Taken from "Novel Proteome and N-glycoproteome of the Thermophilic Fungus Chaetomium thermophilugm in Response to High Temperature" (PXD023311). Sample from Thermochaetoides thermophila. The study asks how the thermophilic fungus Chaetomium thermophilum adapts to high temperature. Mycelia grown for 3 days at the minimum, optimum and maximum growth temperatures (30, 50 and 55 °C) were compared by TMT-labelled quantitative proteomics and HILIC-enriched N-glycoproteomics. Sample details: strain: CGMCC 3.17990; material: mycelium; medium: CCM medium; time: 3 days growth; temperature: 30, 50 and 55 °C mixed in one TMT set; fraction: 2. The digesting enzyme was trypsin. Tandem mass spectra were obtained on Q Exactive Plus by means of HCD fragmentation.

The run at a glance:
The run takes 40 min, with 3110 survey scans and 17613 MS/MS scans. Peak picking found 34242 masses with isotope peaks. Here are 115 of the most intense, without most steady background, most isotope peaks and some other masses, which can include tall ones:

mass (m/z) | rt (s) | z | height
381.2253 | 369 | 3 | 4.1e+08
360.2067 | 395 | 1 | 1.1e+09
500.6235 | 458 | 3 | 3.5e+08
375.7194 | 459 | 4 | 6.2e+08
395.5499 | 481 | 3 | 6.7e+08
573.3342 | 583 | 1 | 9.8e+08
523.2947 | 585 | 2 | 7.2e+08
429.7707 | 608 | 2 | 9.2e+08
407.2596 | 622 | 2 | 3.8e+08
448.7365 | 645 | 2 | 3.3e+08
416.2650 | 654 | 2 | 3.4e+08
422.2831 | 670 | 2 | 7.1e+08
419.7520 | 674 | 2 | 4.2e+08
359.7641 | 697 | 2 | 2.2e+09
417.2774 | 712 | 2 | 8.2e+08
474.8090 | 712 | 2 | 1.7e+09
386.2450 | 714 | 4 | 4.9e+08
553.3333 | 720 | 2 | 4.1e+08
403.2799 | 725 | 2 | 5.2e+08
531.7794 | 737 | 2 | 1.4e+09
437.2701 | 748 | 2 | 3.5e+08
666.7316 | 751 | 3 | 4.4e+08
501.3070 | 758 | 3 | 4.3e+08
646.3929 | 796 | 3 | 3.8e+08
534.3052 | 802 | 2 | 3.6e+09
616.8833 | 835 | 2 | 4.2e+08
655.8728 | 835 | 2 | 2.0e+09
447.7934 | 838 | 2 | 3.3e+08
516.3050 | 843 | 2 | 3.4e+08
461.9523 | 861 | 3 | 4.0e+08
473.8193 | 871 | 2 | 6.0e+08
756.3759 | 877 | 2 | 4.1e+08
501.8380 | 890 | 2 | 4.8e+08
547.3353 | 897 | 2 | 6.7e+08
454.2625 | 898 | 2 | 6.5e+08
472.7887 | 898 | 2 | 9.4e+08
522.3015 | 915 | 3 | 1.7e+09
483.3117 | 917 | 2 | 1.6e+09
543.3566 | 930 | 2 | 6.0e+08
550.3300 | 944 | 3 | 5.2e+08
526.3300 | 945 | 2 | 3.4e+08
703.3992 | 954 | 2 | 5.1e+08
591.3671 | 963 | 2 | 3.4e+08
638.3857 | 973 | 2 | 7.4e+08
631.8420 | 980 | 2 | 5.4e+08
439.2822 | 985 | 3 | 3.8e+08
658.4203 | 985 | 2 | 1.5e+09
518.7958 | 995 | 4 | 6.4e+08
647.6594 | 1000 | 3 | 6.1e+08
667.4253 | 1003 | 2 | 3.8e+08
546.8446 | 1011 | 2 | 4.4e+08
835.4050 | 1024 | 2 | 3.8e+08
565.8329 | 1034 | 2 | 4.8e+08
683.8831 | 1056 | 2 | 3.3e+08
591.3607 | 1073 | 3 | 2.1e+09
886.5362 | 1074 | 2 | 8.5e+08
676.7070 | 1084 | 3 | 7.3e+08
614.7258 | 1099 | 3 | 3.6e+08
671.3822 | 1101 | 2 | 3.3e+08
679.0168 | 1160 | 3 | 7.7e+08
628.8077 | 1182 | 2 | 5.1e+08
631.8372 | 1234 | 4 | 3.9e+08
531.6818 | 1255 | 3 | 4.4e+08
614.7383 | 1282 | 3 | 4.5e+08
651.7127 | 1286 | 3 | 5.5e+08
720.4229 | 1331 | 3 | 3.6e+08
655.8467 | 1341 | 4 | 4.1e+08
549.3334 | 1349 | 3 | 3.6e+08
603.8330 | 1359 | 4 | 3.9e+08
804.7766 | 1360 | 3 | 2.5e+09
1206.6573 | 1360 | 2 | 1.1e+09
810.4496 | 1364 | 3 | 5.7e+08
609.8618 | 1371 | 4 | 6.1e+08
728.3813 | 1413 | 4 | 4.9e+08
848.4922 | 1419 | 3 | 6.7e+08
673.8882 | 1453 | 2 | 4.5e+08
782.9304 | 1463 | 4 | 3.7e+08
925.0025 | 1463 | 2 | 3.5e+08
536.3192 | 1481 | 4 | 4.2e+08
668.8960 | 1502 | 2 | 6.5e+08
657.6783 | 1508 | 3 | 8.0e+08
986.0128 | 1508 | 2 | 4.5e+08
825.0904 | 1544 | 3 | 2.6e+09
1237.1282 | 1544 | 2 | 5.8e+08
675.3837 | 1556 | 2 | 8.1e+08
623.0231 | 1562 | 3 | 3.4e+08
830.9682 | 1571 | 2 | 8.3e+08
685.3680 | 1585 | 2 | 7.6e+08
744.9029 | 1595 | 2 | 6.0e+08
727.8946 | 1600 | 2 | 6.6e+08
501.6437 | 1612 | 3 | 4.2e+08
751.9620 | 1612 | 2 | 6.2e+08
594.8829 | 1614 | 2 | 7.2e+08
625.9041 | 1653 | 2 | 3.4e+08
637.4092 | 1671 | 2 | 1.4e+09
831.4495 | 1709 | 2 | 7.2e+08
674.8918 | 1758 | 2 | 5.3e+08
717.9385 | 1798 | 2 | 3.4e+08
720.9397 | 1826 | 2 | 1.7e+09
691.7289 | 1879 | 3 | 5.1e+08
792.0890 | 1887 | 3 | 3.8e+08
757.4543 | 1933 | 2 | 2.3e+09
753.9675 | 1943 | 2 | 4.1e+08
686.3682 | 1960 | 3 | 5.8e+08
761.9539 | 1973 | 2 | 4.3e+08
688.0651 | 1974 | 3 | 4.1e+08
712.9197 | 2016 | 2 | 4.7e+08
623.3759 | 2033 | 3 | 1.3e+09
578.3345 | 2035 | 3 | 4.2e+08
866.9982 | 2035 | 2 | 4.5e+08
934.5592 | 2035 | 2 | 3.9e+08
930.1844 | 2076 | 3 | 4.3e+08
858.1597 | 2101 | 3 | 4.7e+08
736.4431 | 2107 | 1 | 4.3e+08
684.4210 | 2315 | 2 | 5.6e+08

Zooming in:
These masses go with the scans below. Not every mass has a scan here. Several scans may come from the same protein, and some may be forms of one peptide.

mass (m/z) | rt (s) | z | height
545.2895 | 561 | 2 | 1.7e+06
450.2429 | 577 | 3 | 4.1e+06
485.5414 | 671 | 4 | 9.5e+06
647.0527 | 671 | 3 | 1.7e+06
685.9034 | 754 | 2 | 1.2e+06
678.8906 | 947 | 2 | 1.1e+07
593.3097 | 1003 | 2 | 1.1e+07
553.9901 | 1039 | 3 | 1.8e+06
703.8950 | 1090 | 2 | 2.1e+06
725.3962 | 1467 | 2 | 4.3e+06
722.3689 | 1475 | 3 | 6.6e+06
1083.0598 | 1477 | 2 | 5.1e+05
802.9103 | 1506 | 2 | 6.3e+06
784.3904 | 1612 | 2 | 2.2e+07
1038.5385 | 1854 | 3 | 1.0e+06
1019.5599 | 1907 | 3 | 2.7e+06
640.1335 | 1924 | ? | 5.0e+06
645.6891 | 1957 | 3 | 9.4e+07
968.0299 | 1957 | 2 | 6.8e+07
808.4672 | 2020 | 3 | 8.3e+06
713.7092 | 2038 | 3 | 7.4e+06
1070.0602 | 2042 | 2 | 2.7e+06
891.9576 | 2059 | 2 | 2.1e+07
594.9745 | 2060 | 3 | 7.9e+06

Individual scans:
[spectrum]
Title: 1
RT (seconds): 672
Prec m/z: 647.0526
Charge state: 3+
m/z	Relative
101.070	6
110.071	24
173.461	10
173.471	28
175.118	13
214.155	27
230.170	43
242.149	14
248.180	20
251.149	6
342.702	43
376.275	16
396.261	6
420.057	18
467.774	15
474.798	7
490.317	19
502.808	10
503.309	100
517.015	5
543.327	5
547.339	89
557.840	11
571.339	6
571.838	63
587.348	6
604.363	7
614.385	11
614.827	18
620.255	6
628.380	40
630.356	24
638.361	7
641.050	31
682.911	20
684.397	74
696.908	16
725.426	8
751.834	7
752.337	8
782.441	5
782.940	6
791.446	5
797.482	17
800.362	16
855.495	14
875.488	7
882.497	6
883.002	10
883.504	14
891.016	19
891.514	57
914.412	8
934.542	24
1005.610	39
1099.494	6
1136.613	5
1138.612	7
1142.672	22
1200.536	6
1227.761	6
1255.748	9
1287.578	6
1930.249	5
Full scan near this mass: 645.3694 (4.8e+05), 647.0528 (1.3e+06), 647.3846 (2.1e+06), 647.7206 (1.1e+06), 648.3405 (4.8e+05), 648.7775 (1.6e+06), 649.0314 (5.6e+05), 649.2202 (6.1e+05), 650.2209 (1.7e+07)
Match: [TMT6plex]-K[TMT6plex]FVD[Carbamidomethyl]HLHGNK[TMT6plex], 60%; none of these, 40%
From: Probable alpha/beta-glucosidase agdC (CTHT_0050770, G0SD45, Chaetomium thermophilum), if the peptide is right
Peak labels: 110.071 = imm(H), 230.170 = cleaved tag, 251.149 = int HL, 342.702 = y4^2, 376.275 = y1, 467.774 = y6^2, 490.317 = y2, 503.309 = b4^2, 547.339 = y3, 571.838 = b5^2, 628.380 = b6^2, 641.050 = parent-H2O^3, 684.397 = y4, 696.908 = b7^2, 725.426 = b8^2, 782.441 = b9^2, 782.940 = b9^2 M+1, 797.482 = y5, 934.542 = y6, 1005.610 = b4, 1142.672 = b5, 1227.761 = a6, 1255.748 = b6

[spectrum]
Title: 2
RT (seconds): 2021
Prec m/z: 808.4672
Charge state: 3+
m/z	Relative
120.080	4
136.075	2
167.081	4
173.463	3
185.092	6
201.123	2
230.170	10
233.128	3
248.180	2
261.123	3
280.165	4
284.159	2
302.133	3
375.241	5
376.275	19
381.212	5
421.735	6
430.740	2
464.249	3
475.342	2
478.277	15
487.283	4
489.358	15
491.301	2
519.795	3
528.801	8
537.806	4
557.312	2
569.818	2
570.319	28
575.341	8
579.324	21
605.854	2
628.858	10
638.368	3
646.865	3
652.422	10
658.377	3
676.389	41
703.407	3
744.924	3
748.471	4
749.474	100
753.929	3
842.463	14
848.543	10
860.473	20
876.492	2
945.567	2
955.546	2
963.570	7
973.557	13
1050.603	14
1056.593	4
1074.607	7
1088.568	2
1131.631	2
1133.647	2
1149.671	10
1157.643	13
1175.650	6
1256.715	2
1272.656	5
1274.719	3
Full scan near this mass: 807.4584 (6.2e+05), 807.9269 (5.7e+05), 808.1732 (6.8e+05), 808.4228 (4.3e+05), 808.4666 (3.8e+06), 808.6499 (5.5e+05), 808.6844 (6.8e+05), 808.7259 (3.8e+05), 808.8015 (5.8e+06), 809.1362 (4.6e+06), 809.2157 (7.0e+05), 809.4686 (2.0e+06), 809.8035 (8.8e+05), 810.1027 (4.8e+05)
Match: [TMT6plex]-MTITPSLTTVVSDVPYLK[TMT6plex], 99%
From: Cellobiose dehydrogenase-like protein (CTHT_0022390, G0S434, Chaetomium thermophilum)
Peak labels: 136.075 = imm(Y), 167.081 = int PS-H2O, 185.092 = int PS, 201.123 = int SL, 230.170 = cleaved tag, 233.128 = int PY-CO, 261.123 = int PY, 302.133 = int VSD, 375.241 = y4^2, 376.275 = y1, 489.358 = y2, 575.341 = b3, 652.422 = y3, 658.377 = b4-H2O, 676.389 = b4, 749.474 = y4, 842.463 = b6-H2O, 848.543 = y5, 860.473 = b6, 945.567 = y6-H2O, 955.546 = b7-H2O, 963.570 = y6, 973.557 = b7, 1050.603 = y7, 1056.593 = b8-H2O, 1074.607 = b8, 1149.671 = y8, 1157.643 = b9-H2O, 1175.650 = b9, 1256.715 = b10-H2O, 1274.719 = b10

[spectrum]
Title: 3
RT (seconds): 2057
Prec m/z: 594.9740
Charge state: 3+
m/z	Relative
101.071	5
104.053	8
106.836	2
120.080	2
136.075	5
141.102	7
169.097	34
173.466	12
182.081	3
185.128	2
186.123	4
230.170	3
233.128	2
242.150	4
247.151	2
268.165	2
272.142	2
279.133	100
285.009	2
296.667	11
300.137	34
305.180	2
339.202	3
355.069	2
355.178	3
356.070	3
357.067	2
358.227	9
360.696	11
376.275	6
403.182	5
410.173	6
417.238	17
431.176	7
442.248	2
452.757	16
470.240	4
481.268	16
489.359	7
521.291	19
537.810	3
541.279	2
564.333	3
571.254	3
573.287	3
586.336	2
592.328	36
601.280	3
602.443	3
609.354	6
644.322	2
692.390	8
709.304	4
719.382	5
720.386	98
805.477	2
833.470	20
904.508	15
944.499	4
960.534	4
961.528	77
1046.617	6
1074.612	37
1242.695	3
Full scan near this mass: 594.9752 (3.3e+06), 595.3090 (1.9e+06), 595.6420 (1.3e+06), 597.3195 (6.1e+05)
Match: [TMT6plex]-QYAQIAGLPAMMPY, 99%
From: Probable alpha/beta-glucosidase agdC (CTHT_0050770, G0SD45, Chaetomium thermophilum)
Peak labels: 101.071 = imm(Q), 104.053 = imm(M), 136.075 = imm(Y), 141.102 = int PA-CO, 169.097 = int PA, 182.081 = y1, 185.128 = int IA, 230.170 = cleaved tag, 242.150 = int QI, 268.165 = int GLP, 279.133 = y2, 300.137 = int PAM, 339.202 = int AGLP, 358.227 = b1, 410.173 = y3, 431.176 = int PAMM, 521.291 = b2, 564.333 = a3, 592.328 = b3, 692.390 = a4, 709.304 = y6, 720.386 = b4, 805.477 = a5, 833.470 = b5, 904.508 = b6, 944.499 = b7-NH3, 961.528 = b7, 1046.617 = a8, 1074.612 = b8, 1242.695 = b10

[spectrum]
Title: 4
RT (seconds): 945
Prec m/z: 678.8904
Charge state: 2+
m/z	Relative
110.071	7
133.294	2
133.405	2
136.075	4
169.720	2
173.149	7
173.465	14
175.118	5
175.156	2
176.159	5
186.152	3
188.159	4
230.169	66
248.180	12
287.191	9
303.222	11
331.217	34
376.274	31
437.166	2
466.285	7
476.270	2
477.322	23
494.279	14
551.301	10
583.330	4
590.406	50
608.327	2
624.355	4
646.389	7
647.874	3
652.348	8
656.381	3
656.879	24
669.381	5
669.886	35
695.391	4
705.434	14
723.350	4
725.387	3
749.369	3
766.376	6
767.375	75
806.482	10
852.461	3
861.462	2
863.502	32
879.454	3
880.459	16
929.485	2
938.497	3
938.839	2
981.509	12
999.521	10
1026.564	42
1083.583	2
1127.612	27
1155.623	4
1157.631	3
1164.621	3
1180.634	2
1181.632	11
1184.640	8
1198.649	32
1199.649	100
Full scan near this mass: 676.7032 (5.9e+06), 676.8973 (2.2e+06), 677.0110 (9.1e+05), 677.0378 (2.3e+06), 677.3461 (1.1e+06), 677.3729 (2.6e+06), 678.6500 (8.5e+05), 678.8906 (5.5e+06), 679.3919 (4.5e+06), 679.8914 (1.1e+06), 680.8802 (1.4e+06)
Match: [TMT6plex]-TYGTDITK[TMT6plex], 99%
From: Probable alpha/beta-glucosidase agdC (CTHT_0050770, G0SD45, Chaetomium thermophilum)
Peak labels: 136.075 = imm(Y), 230.169 = cleaved tag, 303.222 = a1, 331.217 = b1, 376.274 = y1, 437.166 = int YGTD, 466.285 = a2, 476.270 = b2-H2O, 477.322 = y2, 494.279 = b2, 551.301 = b3, 590.406 = y3, 624.355 = a4, 652.348 = b4, 669.886 = parent-H2O^2, 705.434 = y4, 749.369 = b5-H2O, 767.375 = b5, 806.482 = y5, 852.461 = a6, 863.502 = y6, 880.459 = b6, 981.509 = b7, 1026.564 = y7

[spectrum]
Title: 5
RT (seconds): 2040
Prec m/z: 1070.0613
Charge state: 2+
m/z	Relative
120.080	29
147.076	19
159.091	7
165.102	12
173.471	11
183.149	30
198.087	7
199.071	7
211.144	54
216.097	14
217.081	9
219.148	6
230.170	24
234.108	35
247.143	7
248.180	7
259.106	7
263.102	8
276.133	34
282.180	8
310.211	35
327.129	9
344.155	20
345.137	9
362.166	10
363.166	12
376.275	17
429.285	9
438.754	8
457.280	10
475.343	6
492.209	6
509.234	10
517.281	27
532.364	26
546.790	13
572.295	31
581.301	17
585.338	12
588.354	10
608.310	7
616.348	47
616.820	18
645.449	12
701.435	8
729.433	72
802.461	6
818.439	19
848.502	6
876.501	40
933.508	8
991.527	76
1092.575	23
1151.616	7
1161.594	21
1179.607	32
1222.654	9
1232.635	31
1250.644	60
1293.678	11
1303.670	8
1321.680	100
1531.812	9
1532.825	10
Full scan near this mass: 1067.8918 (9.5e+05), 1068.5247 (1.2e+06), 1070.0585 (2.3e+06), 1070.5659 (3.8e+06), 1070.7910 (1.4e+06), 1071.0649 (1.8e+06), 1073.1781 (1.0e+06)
Match: [TMT6plex]-TGEVLFDTSAAPLVFQSQ, 99%
From: Probable alpha/beta-glucosidase agdC (CTHT_0050770, G0SD45, Chaetomium thermophilum)
Peak labels: 120.080 = imm(F), 147.076 = y1, 183.149 = int PL-CO, 211.144 = int PL, 216.097 = y2-H2O, 217.081 = y2-NH3, 219.148 = int VF-CO, 230.170 = cleaved tag, 234.108 = y2, 247.143 = int VF, 263.102 = int FD, 276.133 = int FQ, 282.180 = int APL, 310.211 = int PLV, 344.155 = y3-H2O, 345.137 = y3-NH3, 362.166 = y3, 363.166 = int FQS, 457.280 = int PLVF, 492.209 = y4-NH3, 509.234 = y4, 517.281 = b3, 585.338 = int PLVFQ, 588.354 = a4, 616.348 = b4, 701.435 = a5, 729.433 = b5, 818.439 = y7, 848.502 = a6, 876.501 = b6, 991.527 = b7, 1092.575 = b8, 1151.616 = a9, 1161.594 = b9-H2O, 1179.607 = b9, 1222.654 = a10, 1232.635 = b10-H2O, 1250.644 = b10, 1293.678 = a11, 1303.670 = b11-H2O, 1321.680 = b11, 1531.812 = b13, 1532.825 = b13 M+1

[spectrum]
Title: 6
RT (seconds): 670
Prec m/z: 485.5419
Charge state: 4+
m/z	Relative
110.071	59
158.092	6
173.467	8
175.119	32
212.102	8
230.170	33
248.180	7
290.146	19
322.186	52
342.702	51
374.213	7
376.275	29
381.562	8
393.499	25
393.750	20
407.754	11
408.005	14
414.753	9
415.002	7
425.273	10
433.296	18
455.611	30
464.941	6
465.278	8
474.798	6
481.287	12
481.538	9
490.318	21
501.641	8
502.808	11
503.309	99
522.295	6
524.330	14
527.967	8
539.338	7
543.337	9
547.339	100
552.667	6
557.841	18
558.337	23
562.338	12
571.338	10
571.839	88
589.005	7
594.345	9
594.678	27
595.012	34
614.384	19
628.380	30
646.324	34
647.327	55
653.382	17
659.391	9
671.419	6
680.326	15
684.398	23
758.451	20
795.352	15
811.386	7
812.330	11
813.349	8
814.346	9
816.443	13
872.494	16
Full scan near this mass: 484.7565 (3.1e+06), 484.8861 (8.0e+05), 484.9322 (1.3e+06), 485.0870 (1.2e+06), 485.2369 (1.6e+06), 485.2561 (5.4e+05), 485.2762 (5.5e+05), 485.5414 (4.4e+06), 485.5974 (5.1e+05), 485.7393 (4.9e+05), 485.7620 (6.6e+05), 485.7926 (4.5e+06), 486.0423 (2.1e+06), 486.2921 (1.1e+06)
Match: [TMT6plex]-K[TMT6plex]FVD[Carbamidomethyl]HLHGNK[TMT6plex], 35%; [TMT6plex]-K[TMT6plex]FVDH[Carbamidomethyl]LHGNK[TMT6plex], 35%; none of these, 30%
The fragments leave the site open.
From: Probable alpha/beta-glucosidase agdC (CTHT_0050770, G0SD45, Chaetomium thermophilum), if the peptide is right
Peak labels (first sequence): 110.071 = imm(H), 230.170 = cleaved tag, 342.702 = y4^2, 376.275 = y1, 381.562 = b5^3, 464.941 = b7^3, 465.278 = b7^3 M+1, 481.287 = parent-NH3^4, 481.538 = parent-NH3^4 M+1, 490.318 = y2, 503.309 = b4^2, 547.339 = y3, 571.839 = b5^2, 628.380 = b6^2, 684.398 = y4

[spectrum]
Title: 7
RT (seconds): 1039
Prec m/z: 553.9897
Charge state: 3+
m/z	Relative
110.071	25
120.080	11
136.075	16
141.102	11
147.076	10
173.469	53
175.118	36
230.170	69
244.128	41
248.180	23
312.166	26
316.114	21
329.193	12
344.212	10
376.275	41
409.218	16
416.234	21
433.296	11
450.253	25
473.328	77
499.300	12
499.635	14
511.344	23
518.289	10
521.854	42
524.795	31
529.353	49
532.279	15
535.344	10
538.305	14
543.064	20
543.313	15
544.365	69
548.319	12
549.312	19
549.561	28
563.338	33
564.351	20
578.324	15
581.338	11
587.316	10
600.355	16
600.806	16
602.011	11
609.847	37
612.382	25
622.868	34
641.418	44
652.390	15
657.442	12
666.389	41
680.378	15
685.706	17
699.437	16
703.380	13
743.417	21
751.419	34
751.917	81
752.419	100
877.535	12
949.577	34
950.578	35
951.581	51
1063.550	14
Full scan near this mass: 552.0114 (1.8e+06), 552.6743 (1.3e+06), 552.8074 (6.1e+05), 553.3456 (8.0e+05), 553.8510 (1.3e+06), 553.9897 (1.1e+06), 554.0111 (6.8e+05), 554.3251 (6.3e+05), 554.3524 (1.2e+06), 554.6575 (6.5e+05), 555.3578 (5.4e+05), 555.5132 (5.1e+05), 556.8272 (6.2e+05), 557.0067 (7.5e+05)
Match: [TMT6plex]-ADGK[TMT6plex]W[Dioxidation]LGLPGR, 90%
From: Probable alpha/beta-glucosidase agdC (CTHT_0050770, G0SD45, Chaetomium thermophilum)
Peak labels: 175.118 = y1, 230.170 = cleaved tag, 312.166 = y3-NH3, 329.193 = y3, 416.234 = b2, 499.300 = y5, 524.795 = b5^2, 548.319 = parent-NH3^3, 581.338 = b6^2, 609.847 = b7^2, 612.382 = y6, 622.868 = y9^2, 666.389 = b8^2, 680.378 = y10^2

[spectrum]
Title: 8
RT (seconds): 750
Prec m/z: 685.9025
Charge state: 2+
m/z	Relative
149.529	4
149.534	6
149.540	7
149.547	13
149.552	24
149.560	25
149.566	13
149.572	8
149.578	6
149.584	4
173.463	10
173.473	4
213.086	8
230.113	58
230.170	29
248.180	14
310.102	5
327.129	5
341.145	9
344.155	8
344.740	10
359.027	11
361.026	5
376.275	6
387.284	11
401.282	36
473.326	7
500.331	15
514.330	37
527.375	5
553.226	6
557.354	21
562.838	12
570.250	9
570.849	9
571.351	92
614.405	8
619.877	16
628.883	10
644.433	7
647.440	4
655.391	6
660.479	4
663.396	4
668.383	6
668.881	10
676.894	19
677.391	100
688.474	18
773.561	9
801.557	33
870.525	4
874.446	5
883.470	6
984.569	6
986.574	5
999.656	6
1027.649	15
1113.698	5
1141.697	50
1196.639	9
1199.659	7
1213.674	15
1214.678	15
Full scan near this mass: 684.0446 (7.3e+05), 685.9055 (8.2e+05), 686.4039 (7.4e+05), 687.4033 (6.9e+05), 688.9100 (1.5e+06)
Match: [TMT6plex]-TK[TMT6plex]LPENPN, 95%
From: Probable alpha/beta-glucosidase agdC (CTHT_0050770, G0SD45, Chaetomium thermophilum)
Peak labels: 213.086 = y2-NH3, 230.113 = y2, 230.170 = cleaved tag, 327.129 = y3-NH3, 341.145 = int PEN, 344.155 = y3, 514.330 = b5^2, 553.226 = y5-NH3, 562.838 = b6-NH3^2, 570.250 = y5, 571.351 = b6^2, 619.877 = b7^2, 660.479 = a2, 676.894 = parent-H2O^2, 677.391 = parent-NH3^2, 688.474 = b2, 773.561 = a3, 801.557 = b3, 999.656 = a5, 1027.649 = b5, 1113.698 = a6, 1141.697 = b6

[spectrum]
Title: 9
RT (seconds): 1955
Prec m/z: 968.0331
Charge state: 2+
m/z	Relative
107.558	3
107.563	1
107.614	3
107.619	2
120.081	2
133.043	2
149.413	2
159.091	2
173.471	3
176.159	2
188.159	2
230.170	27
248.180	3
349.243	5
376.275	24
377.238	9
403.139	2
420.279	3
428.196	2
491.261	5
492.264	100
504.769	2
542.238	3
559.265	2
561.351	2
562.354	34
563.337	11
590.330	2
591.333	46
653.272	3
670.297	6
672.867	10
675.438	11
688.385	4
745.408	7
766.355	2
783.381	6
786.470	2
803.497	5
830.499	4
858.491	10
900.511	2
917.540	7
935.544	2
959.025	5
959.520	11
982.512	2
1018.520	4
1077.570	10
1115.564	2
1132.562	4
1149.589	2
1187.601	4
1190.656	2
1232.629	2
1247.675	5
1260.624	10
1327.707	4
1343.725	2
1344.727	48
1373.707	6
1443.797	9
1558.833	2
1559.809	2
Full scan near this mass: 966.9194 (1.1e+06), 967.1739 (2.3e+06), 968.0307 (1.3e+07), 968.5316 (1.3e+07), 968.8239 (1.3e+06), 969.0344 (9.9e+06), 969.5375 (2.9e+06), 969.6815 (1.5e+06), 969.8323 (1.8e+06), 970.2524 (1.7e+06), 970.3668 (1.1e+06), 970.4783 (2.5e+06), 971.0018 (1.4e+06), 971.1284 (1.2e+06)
Match: [TMT6plex]-FDVPGLC[Carbamidomethyl]NQIWK[TMT6plex], 99%
From: Cellobiose dehydrogenase-like protein (CTHT_0022390, G0S434, Chaetomium thermophilum)
Peak labels: 120.081 = imm(F), 133.043 = imm(C(cam)), 159.091 = imm(W), 230.170 = cleaved tag, 349.243 = a1, 376.275 = y1, 377.238 = b1, 403.139 = int C[Carbamidomethyl]NQ, 428.196 = int PGLC[Carbamidomethyl], 492.264 = b2, 542.238 = int PGLC[Carbamidomethyl]N, 562.354 = y2, 563.337 = a3, 591.333 = b3, 670.297 = int PGLC[Carbamidomethyl]NQ, 672.867 = y9^2, 675.438 = y3, 688.385 = b4, 745.408 = b5, 786.470 = y4-NH3, 803.497 = y4, 830.499 = a6, 858.491 = b6, 900.511 = y5-NH3, 917.540 = y5, 959.025 = parent-H2O^2, 959.520 = parent-NH3^2, 1018.520 = b7, 1077.570 = y6, 1132.562 = b8, 1190.656 = y7, 1232.629 = a9, 1247.675 = y8, 1260.624 = b9, 1327.707 = y9-NH3, 1344.727 = y9, 1373.707 = b10, 1443.797 = y10, 1558.833 = y11

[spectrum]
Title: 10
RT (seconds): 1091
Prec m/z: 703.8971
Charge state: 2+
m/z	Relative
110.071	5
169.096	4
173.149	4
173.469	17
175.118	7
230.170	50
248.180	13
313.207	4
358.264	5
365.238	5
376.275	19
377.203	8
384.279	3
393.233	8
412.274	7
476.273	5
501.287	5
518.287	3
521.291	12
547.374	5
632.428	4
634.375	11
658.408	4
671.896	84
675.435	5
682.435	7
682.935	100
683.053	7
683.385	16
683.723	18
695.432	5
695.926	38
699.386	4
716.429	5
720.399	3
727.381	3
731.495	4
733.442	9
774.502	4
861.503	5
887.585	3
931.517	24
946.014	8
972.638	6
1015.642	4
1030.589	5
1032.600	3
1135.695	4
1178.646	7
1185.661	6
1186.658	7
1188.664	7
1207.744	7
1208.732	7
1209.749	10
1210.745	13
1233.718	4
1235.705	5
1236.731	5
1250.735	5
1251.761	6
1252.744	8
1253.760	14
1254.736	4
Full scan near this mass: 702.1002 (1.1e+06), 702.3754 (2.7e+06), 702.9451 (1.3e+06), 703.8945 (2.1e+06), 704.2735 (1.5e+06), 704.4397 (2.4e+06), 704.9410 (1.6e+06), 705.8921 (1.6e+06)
Match: no peptide assigned

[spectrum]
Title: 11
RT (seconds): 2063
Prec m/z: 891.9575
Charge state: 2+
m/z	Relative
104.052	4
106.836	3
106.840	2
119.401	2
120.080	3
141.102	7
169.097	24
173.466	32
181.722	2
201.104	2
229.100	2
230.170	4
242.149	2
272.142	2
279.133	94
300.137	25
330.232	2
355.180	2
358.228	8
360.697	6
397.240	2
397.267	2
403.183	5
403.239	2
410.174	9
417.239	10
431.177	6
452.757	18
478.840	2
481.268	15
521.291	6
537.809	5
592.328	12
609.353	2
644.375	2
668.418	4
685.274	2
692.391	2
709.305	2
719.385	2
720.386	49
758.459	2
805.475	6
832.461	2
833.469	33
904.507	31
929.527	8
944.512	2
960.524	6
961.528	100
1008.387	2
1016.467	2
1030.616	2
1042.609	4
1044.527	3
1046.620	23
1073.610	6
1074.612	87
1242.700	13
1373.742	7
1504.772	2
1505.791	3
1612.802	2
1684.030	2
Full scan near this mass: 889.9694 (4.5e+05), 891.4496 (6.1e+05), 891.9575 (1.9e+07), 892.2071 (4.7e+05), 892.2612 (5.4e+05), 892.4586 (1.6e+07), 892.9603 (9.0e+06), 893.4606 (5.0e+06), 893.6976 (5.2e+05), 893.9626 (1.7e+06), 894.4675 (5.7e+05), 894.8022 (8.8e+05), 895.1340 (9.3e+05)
Same neutral mass as scan 3, in a different charge state and at about the same time. The peaks in common include scan 3's b5, b6, b7, b8, b10, y2, y3 and y6.
Match: [TMT6plex]-QYAQIAGLPAMMPY, 99%
From: Probable alpha/beta-glucosidase agdC (CTHT_0050770, G0SD45, Chaetomium thermophilum)
Peak labels: 104.052 = imm(M), 141.102 = int PA-CO, 169.097 = int PA, 201.104 = int MP-CO, 229.100 = int MP, 230.170 = cleaved tag, 242.149 = int QI, 279.133 = y2, 300.137 = int PAM, 330.232 = a1, 358.228 = b1, 410.174 = y3, 431.177 = int PAMM, 521.291 = b2, 592.328 = b3, 692.391 = a4, 709.305 = y6, 720.386 = b4, 805.475 = a5, 833.469 = b5, 904.507 = b6, 961.528 = b7, 1046.620 = a8, 1074.612 = b8, 1242.700 = b10, 1373.742 = b11, 1504.772 = b12

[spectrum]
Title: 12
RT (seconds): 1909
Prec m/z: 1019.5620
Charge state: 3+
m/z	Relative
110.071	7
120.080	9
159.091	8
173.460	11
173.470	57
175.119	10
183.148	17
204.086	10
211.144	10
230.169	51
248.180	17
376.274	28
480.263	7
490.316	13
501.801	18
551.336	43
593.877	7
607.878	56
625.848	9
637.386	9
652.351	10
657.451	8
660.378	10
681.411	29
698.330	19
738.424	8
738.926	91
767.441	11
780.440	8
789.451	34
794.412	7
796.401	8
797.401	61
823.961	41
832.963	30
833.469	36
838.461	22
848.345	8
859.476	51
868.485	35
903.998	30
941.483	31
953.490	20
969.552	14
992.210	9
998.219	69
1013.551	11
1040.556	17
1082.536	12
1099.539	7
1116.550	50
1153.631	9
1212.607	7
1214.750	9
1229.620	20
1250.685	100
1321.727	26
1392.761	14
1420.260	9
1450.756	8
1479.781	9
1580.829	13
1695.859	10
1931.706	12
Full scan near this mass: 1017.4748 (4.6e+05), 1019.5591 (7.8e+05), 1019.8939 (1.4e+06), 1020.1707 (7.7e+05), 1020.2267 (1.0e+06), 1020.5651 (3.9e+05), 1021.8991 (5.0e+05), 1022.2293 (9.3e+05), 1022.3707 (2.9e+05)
Match: [TMT6plex]-AK[TMT6plex]TGE[Carbamidomethyl]VLFDTSAAPLVFQSQYLR, 70%; none of these, 30%
From: Probable alpha/beta-glucosidase agdC (CTHT_0050770, G0SD45, Chaetomium thermophilum), if the peptide is right
Peak labels: 120.080 = imm(F), 175.119 = y1, 183.148 = int PL-CO, 211.144 = int PL, 230.169 = cleaved tag, 501.801 = b5^2, 551.336 = b6^2, 607.878 = b7^2, 625.848 = y10^2, 652.351 = y11-H2O^2, 681.411 = b8^2, 738.926 = b9^2, 780.440 = b10-H2O^2, 789.451 = b10^2, 794.412 = y6, 823.961 = b11-H2O^2, 832.963 = b11^2, 833.469 = b11^2 M+1, 859.476 = b12-H2O^2, 868.485 = b12^2, 903.998 = b13^2, 941.483 = y7, 1013.551 = parent-H2O^3, 1040.556 = y8, 1153.631 = y9, 1214.750 = b7, 1250.685 = y10, 1321.727 = y11, 1392.761 = y12, 1479.781 = y13, 1580.829 = y14, 1695.859 = y15

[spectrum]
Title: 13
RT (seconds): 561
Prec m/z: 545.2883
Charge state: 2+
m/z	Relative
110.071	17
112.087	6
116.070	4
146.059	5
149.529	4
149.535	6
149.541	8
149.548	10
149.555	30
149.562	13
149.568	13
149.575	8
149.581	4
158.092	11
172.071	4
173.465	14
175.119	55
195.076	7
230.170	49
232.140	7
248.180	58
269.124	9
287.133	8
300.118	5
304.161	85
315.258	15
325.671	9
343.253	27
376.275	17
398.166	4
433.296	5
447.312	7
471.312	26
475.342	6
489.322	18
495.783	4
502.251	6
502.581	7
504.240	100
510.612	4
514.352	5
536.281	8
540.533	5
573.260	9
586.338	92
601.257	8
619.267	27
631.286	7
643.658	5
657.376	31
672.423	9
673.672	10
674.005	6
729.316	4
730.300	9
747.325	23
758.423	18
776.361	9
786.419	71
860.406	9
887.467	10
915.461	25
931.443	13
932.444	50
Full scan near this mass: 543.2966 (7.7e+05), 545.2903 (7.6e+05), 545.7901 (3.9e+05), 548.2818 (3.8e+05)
Match: [TMT6plex]-IQDAEER, 99%
From: Probable alpha/beta-glucosidase agdC (CTHT_0050770, G0SD45, Chaetomium thermophilum)
Peak labels: 112.087 = imm(R-NH3), 158.092 = y1-NH3, 175.119 = y1, 230.170 = cleaved tag, 287.133 = y2-NH3, 304.161 = y2, 315.258 = a1, 343.253 = b1, 471.312 = b2, 504.240 = y4, 536.281 = parent-H2O^2, 586.338 = b3, 601.257 = y5-H2O, 619.267 = y5, 657.376 = b4, 729.316 = y6-H2O, 730.300 = y6-NH3, 747.325 = y6, 758.423 = a5, 786.419 = b5, 887.467 = a6, 915.461 = b6

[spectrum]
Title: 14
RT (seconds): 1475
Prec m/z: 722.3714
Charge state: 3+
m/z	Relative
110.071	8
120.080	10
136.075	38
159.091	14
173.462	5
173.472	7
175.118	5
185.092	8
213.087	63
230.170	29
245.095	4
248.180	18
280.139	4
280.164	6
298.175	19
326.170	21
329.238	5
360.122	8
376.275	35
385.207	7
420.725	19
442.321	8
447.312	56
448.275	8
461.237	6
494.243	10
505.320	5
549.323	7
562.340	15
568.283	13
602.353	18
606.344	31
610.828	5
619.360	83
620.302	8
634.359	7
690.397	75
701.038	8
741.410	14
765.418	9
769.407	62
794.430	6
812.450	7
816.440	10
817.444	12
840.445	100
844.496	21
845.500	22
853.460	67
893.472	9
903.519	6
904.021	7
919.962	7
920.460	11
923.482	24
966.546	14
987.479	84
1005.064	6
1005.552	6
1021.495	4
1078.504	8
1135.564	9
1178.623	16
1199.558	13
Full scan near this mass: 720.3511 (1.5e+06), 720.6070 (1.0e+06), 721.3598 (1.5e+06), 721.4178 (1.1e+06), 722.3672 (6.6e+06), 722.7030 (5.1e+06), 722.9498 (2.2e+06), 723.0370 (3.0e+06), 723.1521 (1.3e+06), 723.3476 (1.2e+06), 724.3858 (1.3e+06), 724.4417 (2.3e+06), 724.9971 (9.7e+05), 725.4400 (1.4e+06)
Match: [TMT6plex]-FATGYAM[Oxidation]PDIYAGDAK[TMT6plex], 99%
From: Cellobiose dehydrogenase-like protein (CTHT_0022390, G0S434, Chaetomium thermophilum)
Peak labels: 120.080 = imm(F), 136.075 = imm(Y), 185.092 = int PD-CO, 213.087 = int PD, 230.170 = cleaved tag, 245.095 = int M[Oxidation]P, 326.170 = int PDI, 360.122 = int M[Oxidation]PD, 376.275 = y1, 447.312 = y2, 448.275 = b2, 549.323 = b3, 562.340 = y3, 606.344 = b4, 619.360 = y4, 690.397 = y5, 701.038 = parent-CH4SO^3, 741.410 = a5, 769.407 = b5, 812.450 = a6, 840.445 = b6, 853.460 = y6, 923.482 = b7-CH4SO, 966.546 = y7, 987.479 = b7, 1135.564 = b9-CH4SO, 1178.623 = y9, 1199.558 = b9

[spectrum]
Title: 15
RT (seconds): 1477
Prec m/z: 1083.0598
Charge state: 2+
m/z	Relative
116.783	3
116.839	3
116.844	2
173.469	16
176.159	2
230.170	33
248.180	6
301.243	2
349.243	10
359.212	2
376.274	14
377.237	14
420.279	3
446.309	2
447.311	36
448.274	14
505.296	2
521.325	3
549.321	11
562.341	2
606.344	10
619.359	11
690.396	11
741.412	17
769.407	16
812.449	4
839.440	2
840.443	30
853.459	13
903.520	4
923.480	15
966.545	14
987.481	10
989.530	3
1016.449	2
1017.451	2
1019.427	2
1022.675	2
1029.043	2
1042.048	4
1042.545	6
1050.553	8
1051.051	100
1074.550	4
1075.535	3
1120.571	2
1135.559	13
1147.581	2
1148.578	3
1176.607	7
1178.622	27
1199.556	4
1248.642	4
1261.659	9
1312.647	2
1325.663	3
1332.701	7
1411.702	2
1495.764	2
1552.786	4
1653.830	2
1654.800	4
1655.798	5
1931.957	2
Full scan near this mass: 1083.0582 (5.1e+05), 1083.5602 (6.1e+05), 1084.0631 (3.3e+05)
Same neutral mass as scan 14, in a different charge state and at about the same time. Recurring here: that scan's y1, y2, y3, y4, y5, y6, y7 and y9.
Match: [TMT6plex]-FATGYAM[Oxidation]PDIYAGDAK[TMT6plex], 90%
From: Cellobiose dehydrogenase-like protein (CTHT_0022390, G0S434, Chaetomium thermophilum)
Peak labels: 230.170 = cleaved tag, 349.243 = a1, 376.274 = y1, 377.237 = b1, 420.279 = a2, 447.311 = y2, 448.274 = b2, 521.325 = a3, 549.321 = b3, 562.341 = y3, 606.344 = b4, 619.359 = y4, 690.396 = y5, 741.412 = a5, 769.407 = b5, 812.449 = a6, 840.443 = b6, 853.459 = y6, 923.480 = b7-CH4SO, 966.545 = y7, 987.481 = b7, 1051.051 = parent-CH4SO^2, 1135.559 = b9-CH4SO, 1178.622 = y9, 1199.556 = b9, 1248.642 = b10-CH4SO, 1261.659 = y10-CH4SO, 1312.647 = b10, 1325.663 = y10, 1332.701 = y11-CH4SO, 1411.702 = b11-CH4SO, 1495.764 = y12-CH4SO, 1552.786 = y13-CH4SO, 1653.830 = y14-CH4SO, 1654.800 = b14-CH4SO, 1655.798 = b14-CH4SO M+1

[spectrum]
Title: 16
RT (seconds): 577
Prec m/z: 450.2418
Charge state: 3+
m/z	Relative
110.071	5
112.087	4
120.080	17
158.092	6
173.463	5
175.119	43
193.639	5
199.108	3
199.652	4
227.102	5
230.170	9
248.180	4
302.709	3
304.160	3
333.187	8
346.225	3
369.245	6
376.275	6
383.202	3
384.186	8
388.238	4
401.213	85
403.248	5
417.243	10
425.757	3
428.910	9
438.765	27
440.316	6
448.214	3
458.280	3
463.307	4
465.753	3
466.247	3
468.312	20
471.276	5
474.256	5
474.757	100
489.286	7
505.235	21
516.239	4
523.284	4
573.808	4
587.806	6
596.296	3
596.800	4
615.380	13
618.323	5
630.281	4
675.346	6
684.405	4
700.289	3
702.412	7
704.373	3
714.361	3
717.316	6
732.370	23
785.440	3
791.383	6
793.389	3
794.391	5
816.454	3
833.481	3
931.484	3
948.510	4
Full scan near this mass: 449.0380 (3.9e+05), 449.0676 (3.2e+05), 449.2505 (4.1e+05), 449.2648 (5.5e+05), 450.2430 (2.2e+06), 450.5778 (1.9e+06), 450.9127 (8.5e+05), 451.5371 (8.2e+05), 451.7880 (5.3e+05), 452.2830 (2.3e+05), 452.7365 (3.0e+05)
Match: [TMT6plex]-RVFSNDPER, 99%
From: Probable alpha/beta-glucosidase agdC (CTHT_0050770, G0SD45, Chaetomium thermophilum)
Peak labels: 112.087 = imm(R-NH3), 120.080 = imm(F), 158.092 = y1-NH3, 175.119 = y1, 193.639 = b1^2, 199.108 = int PE-CO, 227.102 = int PE, 230.170 = cleaved tag, 304.160 = y2, 383.202 = y3-H2O, 384.186 = y3-NH3, 401.213 = y3, 417.243 = b5^2, 465.753 = b6-H2O^2, 466.247 = b6-NH3^2, 468.312 = b2-NH3, 474.757 = b6^2, 516.239 = y4, 523.284 = b7^2, 587.806 = b8^2, 615.380 = b3-NH3, 630.281 = y5, 700.289 = y6-NH3, 702.412 = b4-NH3, 717.316 = y6, 816.454 = b5-NH3, 833.481 = b5, 931.484 = b6-NH3, 948.510 = b6

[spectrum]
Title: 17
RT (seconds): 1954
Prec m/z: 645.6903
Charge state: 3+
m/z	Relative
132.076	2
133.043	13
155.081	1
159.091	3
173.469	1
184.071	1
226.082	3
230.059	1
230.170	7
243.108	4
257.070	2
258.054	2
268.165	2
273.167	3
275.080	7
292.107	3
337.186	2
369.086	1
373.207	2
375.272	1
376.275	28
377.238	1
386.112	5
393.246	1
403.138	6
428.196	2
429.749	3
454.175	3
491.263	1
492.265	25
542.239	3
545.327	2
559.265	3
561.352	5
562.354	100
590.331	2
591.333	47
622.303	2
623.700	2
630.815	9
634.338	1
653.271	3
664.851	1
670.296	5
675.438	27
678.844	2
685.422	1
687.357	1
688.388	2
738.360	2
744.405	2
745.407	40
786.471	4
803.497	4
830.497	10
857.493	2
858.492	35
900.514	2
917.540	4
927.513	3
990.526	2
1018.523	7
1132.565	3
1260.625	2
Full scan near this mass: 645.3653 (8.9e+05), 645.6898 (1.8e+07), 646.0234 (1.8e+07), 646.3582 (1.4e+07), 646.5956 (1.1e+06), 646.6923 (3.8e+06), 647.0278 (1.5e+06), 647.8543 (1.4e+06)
Same neutral mass as scan 9, at another charge and at about the same time. The peaks in common include that scan's b7, b8, b9, y1, y2, y3, y4 and y5.
Match: [TMT6plex]-FDVPGLC[Carbamidomethyl]NQIWK[TMT6plex], 99%
From: Cellobiose dehydrogenase-like protein (CTHT_0022390, G0S434, Chaetomium thermophilum)
Peak labels: 133.043 = imm(C(cam)), 155.081 = int PG, 159.091 = imm(W), 230.170 = cleaved tag, 243.108 = int NQ, 268.165 = int PGL, 273.167 = y2-NH3^2, 275.080 = int C[Carbamidomethyl]N, 376.275 = y1, 377.238 = b1, 403.138 = int C[Carbamidomethyl]NQ, 428.196 = int PGLC[Carbamidomethyl], 492.265 = b2, 542.239 = int PGLC[Carbamidomethyl]N, 545.327 = y2-NH3, 562.354 = y2, 591.333 = b3, 670.296 = int PGLC[Carbamidomethyl]NQ, 675.438 = y3, 688.388 = b4, 745.407 = b5, 786.471 = y4-NH3, 803.497 = y4, 830.497 = a6, 858.492 = b6, 900.514 = y5-NH3, 917.540 = y5, 990.526 = a7, 1018.523 = b7, 1132.565 = b8, 1260.625 = b9

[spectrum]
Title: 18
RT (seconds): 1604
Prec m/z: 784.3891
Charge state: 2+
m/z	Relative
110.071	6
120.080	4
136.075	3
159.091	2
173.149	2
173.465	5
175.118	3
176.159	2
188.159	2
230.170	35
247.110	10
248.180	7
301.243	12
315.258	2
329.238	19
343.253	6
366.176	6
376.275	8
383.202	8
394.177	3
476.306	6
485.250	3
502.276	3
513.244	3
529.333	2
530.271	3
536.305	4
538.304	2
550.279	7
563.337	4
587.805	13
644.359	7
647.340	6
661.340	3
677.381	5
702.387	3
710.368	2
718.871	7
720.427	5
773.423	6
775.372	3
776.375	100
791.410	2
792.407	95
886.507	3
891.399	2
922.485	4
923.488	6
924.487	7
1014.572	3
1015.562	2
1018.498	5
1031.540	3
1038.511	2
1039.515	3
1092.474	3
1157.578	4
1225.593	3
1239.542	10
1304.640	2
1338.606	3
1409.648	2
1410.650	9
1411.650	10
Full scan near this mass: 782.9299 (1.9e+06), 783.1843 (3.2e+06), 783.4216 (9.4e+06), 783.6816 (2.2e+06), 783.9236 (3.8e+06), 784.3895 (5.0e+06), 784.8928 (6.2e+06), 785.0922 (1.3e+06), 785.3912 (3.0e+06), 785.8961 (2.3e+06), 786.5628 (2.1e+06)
Match: [TMT6plex]-VFSNDPERFPM, 99%
From: Probable alpha/beta-glucosidase agdC (CTHT_0050770, G0SD45, Chaetomium thermophilum)
Peak labels: 120.080 = imm(F), 230.170 = cleaved tag, 247.110 = y2, 301.243 = a1, 329.238 = b1, 383.202 = int PER, 394.177 = y3, 476.306 = b2, 530.271 = int PERF, 550.279 = y4, 563.337 = b3, 587.805 = b8^2, 661.340 = b9^2, 677.381 = b4, 776.375 = y6, 792.407 = b5, 891.399 = y7, 1018.498 = b7, 1092.474 = y9, 1157.578 = b8-NH3, 1239.542 = y10, 1304.640 = b9-NH3

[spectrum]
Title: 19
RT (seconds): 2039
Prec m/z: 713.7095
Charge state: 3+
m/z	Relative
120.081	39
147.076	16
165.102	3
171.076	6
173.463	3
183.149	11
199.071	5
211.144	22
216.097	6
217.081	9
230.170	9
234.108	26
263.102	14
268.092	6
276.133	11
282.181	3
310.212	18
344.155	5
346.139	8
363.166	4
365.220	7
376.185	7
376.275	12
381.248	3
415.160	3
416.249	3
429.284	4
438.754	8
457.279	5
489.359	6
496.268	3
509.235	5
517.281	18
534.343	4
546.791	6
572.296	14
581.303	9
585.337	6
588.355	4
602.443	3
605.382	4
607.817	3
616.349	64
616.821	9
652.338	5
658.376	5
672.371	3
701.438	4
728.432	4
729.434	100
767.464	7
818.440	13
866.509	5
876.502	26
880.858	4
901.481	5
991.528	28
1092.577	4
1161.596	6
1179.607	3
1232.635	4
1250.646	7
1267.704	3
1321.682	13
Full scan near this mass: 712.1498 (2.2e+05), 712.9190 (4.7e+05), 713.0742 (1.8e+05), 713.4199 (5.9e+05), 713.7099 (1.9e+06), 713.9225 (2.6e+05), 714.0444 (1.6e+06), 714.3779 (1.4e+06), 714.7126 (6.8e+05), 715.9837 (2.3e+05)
The same neutral mass as scan 5, at another charge and at about the same time. Shared peaks include scan 5's b8, b9, b10, b11, y1, y2, y4 and y7.
Match: [TMT6plex]-TGEVLFDTSAAPLVFQSQ, 99%
From: Probable alpha/beta-glucosidase agdC (CTHT_0050770, G0SD45, Chaetomium thermophilum)
Peak labels: 120.081 = imm(F), 147.076 = y1, 183.149 = int PL-CO, 211.144 = int PL, 216.097 = y2-H2O, 217.081 = y2-NH3, 230.170 = cleaved tag, 234.108 = y2, 263.102 = int FD, 276.133 = int FQ, 282.181 = int APL, 310.212 = int PLV, 344.155 = y3-H2O, 363.166 = int FQS, 376.185 = int LFD, 381.248 = int APLV, 457.279 = int PLVF, 509.235 = y4, 517.281 = b3, 585.337 = int PLVFQ, 588.355 = a4, 616.349 = b4, 672.371 = int PLVFQS, 701.438 = a5, 729.434 = b5, 818.440 = y7, 876.502 = b6, 991.528 = b7, 1092.577 = b8, 1161.596 = b9-H2O, 1179.607 = b9, 1232.635 = b10-H2O, 1250.646 = b10, 1321.682 = b11

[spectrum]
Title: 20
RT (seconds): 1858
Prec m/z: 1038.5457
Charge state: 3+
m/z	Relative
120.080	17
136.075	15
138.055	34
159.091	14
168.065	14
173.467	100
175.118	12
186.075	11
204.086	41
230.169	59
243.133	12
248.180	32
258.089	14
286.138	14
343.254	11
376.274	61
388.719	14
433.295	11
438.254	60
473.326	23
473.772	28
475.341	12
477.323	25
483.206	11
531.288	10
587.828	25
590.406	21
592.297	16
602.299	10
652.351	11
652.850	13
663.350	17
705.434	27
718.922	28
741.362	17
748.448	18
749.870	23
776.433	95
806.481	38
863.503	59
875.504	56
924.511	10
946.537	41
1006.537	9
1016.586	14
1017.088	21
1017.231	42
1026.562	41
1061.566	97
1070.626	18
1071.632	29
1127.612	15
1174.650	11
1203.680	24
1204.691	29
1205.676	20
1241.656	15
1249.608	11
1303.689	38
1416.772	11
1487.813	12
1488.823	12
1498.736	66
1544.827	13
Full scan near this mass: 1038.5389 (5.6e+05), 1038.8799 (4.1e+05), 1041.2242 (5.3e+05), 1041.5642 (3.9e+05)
Against scan 4, the neutral mass is about 1756.85 Da heavier. Shared peaks include scan 4's y1, y2, y3, y4, y5, y6 and y7.
Match: [TMT6plex]-STSTGLVADLELAGAPC[Carbamidomethyl]NTYGTDITK[TMT6plex], 90%
From: Probable alpha/beta-glucosidase agdC (CTHT_0050770, G0SD45, Chaetomium thermophilum)
Peak labels: 136.075 = imm(Y), 230.169 = cleaved tag, 243.133 = int LE, 258.089 = int PC[Carbamidomethyl], 286.138 = int VAD, 376.274 = y1, 477.323 = y2, 590.406 = y3, 663.350 = b5, 705.434 = y4, 741.362 = y11-NH3^2, 749.870 = y11^2, 776.433 = b6, 806.481 = y5, 863.503 = y6, 875.504 = b7, 946.537 = b8, 1026.562 = y7, 1061.566 = b9, 1127.612 = y8, 1174.650 = b10, 1241.656 = y9, 1303.689 = b11, 1416.772 = b12, 1487.813 = b13, 1488.823 = b13 M+1, 1498.736 = y11, 1544.827 = b14

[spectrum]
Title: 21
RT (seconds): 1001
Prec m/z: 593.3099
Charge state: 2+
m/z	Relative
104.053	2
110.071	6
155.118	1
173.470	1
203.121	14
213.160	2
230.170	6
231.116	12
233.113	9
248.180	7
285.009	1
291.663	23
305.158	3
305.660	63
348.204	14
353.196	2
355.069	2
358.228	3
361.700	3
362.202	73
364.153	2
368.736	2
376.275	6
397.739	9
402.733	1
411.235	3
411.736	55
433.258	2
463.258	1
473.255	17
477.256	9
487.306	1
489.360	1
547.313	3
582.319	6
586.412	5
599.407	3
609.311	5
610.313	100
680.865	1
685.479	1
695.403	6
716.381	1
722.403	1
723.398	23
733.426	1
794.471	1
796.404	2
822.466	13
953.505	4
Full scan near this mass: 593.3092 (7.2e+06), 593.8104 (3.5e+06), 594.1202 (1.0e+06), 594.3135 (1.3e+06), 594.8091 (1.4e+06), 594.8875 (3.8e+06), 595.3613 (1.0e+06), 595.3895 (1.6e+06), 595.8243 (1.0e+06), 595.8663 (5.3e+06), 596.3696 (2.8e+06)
Match: [TMT6plex]-QDHIVMVD, 99%
From: Probable alpha/beta-glucosidase agdC (CTHT_0050770, G0SD45, Chaetomium thermophilum)
Peak labels: 104.053 = imm(M), 110.071 = imm(H), 203.121 = int VM-CO, 213.160 = int IV, 230.170 = cleaved tag, 231.116 = int VM, 233.113 = y2, 353.196 = b4-H2O^2, 358.228 = b1, 362.202 = b4^2, 364.153 = y3, 402.733 = b5-H2O^2, 411.736 = b5^2, 473.255 = b2, 477.256 = b6^2, 582.319 = a3, 610.313 = b3, 695.403 = a4, 723.398 = b4, 794.471 = a5, 822.466 = b5, 953.505 = b6

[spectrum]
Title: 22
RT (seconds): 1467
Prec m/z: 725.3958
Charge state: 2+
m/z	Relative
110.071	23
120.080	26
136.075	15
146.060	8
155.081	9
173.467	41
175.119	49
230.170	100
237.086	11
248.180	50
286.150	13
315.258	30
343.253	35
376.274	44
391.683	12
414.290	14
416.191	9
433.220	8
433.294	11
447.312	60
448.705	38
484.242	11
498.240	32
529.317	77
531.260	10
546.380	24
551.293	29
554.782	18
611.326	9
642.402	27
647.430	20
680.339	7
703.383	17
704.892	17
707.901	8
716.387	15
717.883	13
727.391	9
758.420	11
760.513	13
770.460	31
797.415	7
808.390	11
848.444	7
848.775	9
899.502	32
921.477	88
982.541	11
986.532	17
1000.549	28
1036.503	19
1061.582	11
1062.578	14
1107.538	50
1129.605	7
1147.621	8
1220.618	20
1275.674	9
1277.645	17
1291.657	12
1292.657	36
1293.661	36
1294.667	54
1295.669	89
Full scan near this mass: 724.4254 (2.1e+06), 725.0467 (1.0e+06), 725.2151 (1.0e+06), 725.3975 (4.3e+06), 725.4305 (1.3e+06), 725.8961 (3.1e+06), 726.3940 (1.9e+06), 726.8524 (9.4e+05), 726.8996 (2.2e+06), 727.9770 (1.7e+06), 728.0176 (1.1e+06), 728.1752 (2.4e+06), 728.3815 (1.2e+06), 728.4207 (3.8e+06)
Match: [TMT6plex]-LADIQETFQR, 99%
From: AAA+ ATPase domain-containing protein (CTHT_0032720, G0S595, Chaetomium thermophilum)
Peak labels: 120.080 = imm(F), 175.119 = y1, 230.170 = cleaved tag, 286.150 = y2-NH3, 315.258 = a1, 343.253 = b1, 414.290 = b2, 433.220 = y3-NH3, 529.317 = b3, 551.293 = y4, 642.402 = b4, 680.339 = y5, 716.387 = parent-H2O^2, 770.460 = b5, 808.390 = y6, 899.502 = b6, 921.477 = y7, 982.541 = b7-H2O, 1000.549 = b7, 1036.503 = y8, 1107.538 = y9, 1129.605 = b8-H2O, 1147.621 = b8, 1275.674 = b9

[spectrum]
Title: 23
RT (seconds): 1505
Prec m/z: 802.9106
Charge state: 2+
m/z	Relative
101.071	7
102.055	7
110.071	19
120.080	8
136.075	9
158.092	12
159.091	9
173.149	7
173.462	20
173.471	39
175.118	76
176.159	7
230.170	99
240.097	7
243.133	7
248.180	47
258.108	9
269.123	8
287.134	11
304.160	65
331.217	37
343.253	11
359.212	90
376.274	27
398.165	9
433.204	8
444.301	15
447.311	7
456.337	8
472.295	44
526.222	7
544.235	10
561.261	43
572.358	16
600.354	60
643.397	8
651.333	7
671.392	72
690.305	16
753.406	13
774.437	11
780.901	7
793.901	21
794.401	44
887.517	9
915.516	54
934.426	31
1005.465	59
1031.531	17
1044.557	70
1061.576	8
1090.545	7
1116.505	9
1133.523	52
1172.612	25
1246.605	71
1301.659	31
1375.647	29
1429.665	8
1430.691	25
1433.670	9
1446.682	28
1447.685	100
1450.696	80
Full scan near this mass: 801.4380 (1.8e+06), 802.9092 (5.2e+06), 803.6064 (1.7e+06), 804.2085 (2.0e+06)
Match: [TMT6plex]-ELQAMLEQEER, 99%
From: Uncharacterized protein (CTHT_0026470, G0S6J8, Chaetomium thermophilum)
Peak labels: 101.071 = imm(Q), 102.055 = imm(E), 158.092 = y1-NH3, 175.118 = y1, 230.170 = cleaved tag, 240.097 = int EQ-H2O, 243.133 = int LE, 258.108 = int EQ, 287.134 = y2-NH3, 304.160 = y2, 331.217 = a1, 359.212 = b1, 433.204 = y3, 444.301 = a2, 472.295 = b2, 544.235 = y4-NH3, 561.261 = y4, 572.358 = a3, 600.354 = b3, 643.397 = a4, 671.392 = b4, 690.305 = y5, 793.901 = parent-H2O^2, 794.401 = parent-NH3^2, 887.517 = a6, 915.516 = b6, 934.426 = y7, 1005.465 = y8, 1044.557 = b7, 1116.505 = y9-NH3, 1133.523 = y9, 1172.612 = b8, 1246.605 = y10, 1301.659 = b9, 1430.691 = b10

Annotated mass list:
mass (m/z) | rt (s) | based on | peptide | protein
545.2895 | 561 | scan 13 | [TMT6plex]-IQDAEER | Probable alpha/beta-glucosidase agdC (G0SD45)
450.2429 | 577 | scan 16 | [TMT6plex]-RVFSNDPER | Probable alpha/beta-glucosidase agdC (G0SD45)
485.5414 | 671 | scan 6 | [TMT6plex]-K[TMT6plex]FVD[Carbamidomethyl]HLHGNK[TMT6plex] (only a guess) | Probable alpha/beta-glucosidase agdC (G0SD45), if the peptide is right
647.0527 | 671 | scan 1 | [TMT6plex]-K[TMT6plex]FVD[Carbamidomethyl]HLHGNK[TMT6plex] (uncertain) | Probable alpha/beta-glucosidase agdC (G0SD45), if the peptide is right
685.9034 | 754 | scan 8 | [TMT6plex]-TK[TMT6plex]LPENPN | Probable alpha/beta-glucosidase agdC (G0SD45)
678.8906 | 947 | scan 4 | [TMT6plex]-TYGTDITK[TMT6plex] | Probable alpha/beta-glucosidase agdC (G0SD45)
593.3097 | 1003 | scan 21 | [TMT6plex]-QDHIVMVD | Probable alpha/beta-glucosidase agdC (G0SD45)
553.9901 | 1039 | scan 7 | [TMT6plex]-ADGK[TMT6plex]W[Dioxidation]LGLPGR | Probable alpha/beta-glucosidase agdC (G0SD45)
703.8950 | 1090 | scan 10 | unlabelled | -
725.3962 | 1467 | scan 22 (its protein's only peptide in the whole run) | [TMT6plex]-LADIQETFQR | AAA+ ATPase domain-containing protein (G0S595) (rests on one peptide)
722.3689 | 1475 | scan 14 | [TMT6plex]-FATGYAM[Oxidation]PDIYAGDAK[TMT6plex] | Cellobiose dehydrogenase-like protein (G0S434)
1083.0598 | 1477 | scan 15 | [TMT6plex]-FATGYAM[Oxidation]PDIYAGDAK[TMT6plex] | Cellobiose dehydrogenase-like protein (G0S434)
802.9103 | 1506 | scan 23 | [TMT6plex]-ELQAMLEQEER | Uncharacterized protein (G0S6J8)
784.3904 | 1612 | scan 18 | [TMT6plex]-VFSNDPERFPM | Probable alpha/beta-glucosidase agdC (G0SD45)
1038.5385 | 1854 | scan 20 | [TMT6plex]-STSTGLVADLELAGAPC[Carbamidomethyl]NTYGTDITK[TMT6plex] | Probable alpha/beta-glucosidase agdC (G0SD45)
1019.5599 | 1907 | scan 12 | [TMT6plex]-AK[TMT6plex]TGE[Carbamidomethyl]VLFDTSAAPLVFQSQYLR (uncertain) | Probable alpha/beta-glucosidase agdC (G0SD45), if the peptide is right
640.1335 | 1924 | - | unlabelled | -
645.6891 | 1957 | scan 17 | [TMT6plex]-FDVPGLC[Carbamidomethyl]NQIWK[TMT6plex] | Cellobiose dehydrogenase-like protein (G0S434)
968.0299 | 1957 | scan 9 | [TMT6plex]-FDVPGLC[Carbamidomethyl]NQIWK[TMT6plex] | Cellobiose dehydrogenase-like protein (G0S434)
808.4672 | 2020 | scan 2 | [TMT6plex]-MTITPSLTTVVSDVPYLK[TMT6plex] | Cellobiose dehydrogenase-like protein (G0S434)
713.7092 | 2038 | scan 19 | [TMT6plex]-TGEVLFDTSAAPLVFQSQ | Probable alpha/beta-glucosidase agdC (G0SD45)
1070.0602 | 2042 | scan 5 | [TMT6plex]-TGEVLFDTSAAPLVFQSQ | Probable alpha/beta-glucosidase agdC (G0SD45)
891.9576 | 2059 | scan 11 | [TMT6plex]-QYAQIAGLPAMMPY | Probable alpha/beta-glucosidase agdC (G0SD45)
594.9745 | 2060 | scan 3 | [TMT6plex]-QYAQIAGLPAMMPY | Probable alpha/beta-glucosidase agdC (G0SD45)

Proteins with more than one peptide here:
- Scans 2, 9, 14, 15 and 17: 3 peptides of Cellobiose dehydrogenase-like protein (CTHT_0022390, G0S434, Chaetomium thermophilum). These scans cover residues 118-133, 308-319 and 653-670 of its 832 residues.
- Scans 3, 4, 5, 7, 8, 11, 13, 16, 18, 19, 20 and 21: 10 peptides of Probable alpha/beta-glucosidase agdC (CTHT_0050770, G0SD45, Chaetomium thermophilum). These scans cover residues 50-75, 92-98, 140-157, 163-170, 270-283, 329-340, 355-362 and 518-528 of its 926 residues. Scans 1, 6 and 12 may belong here too.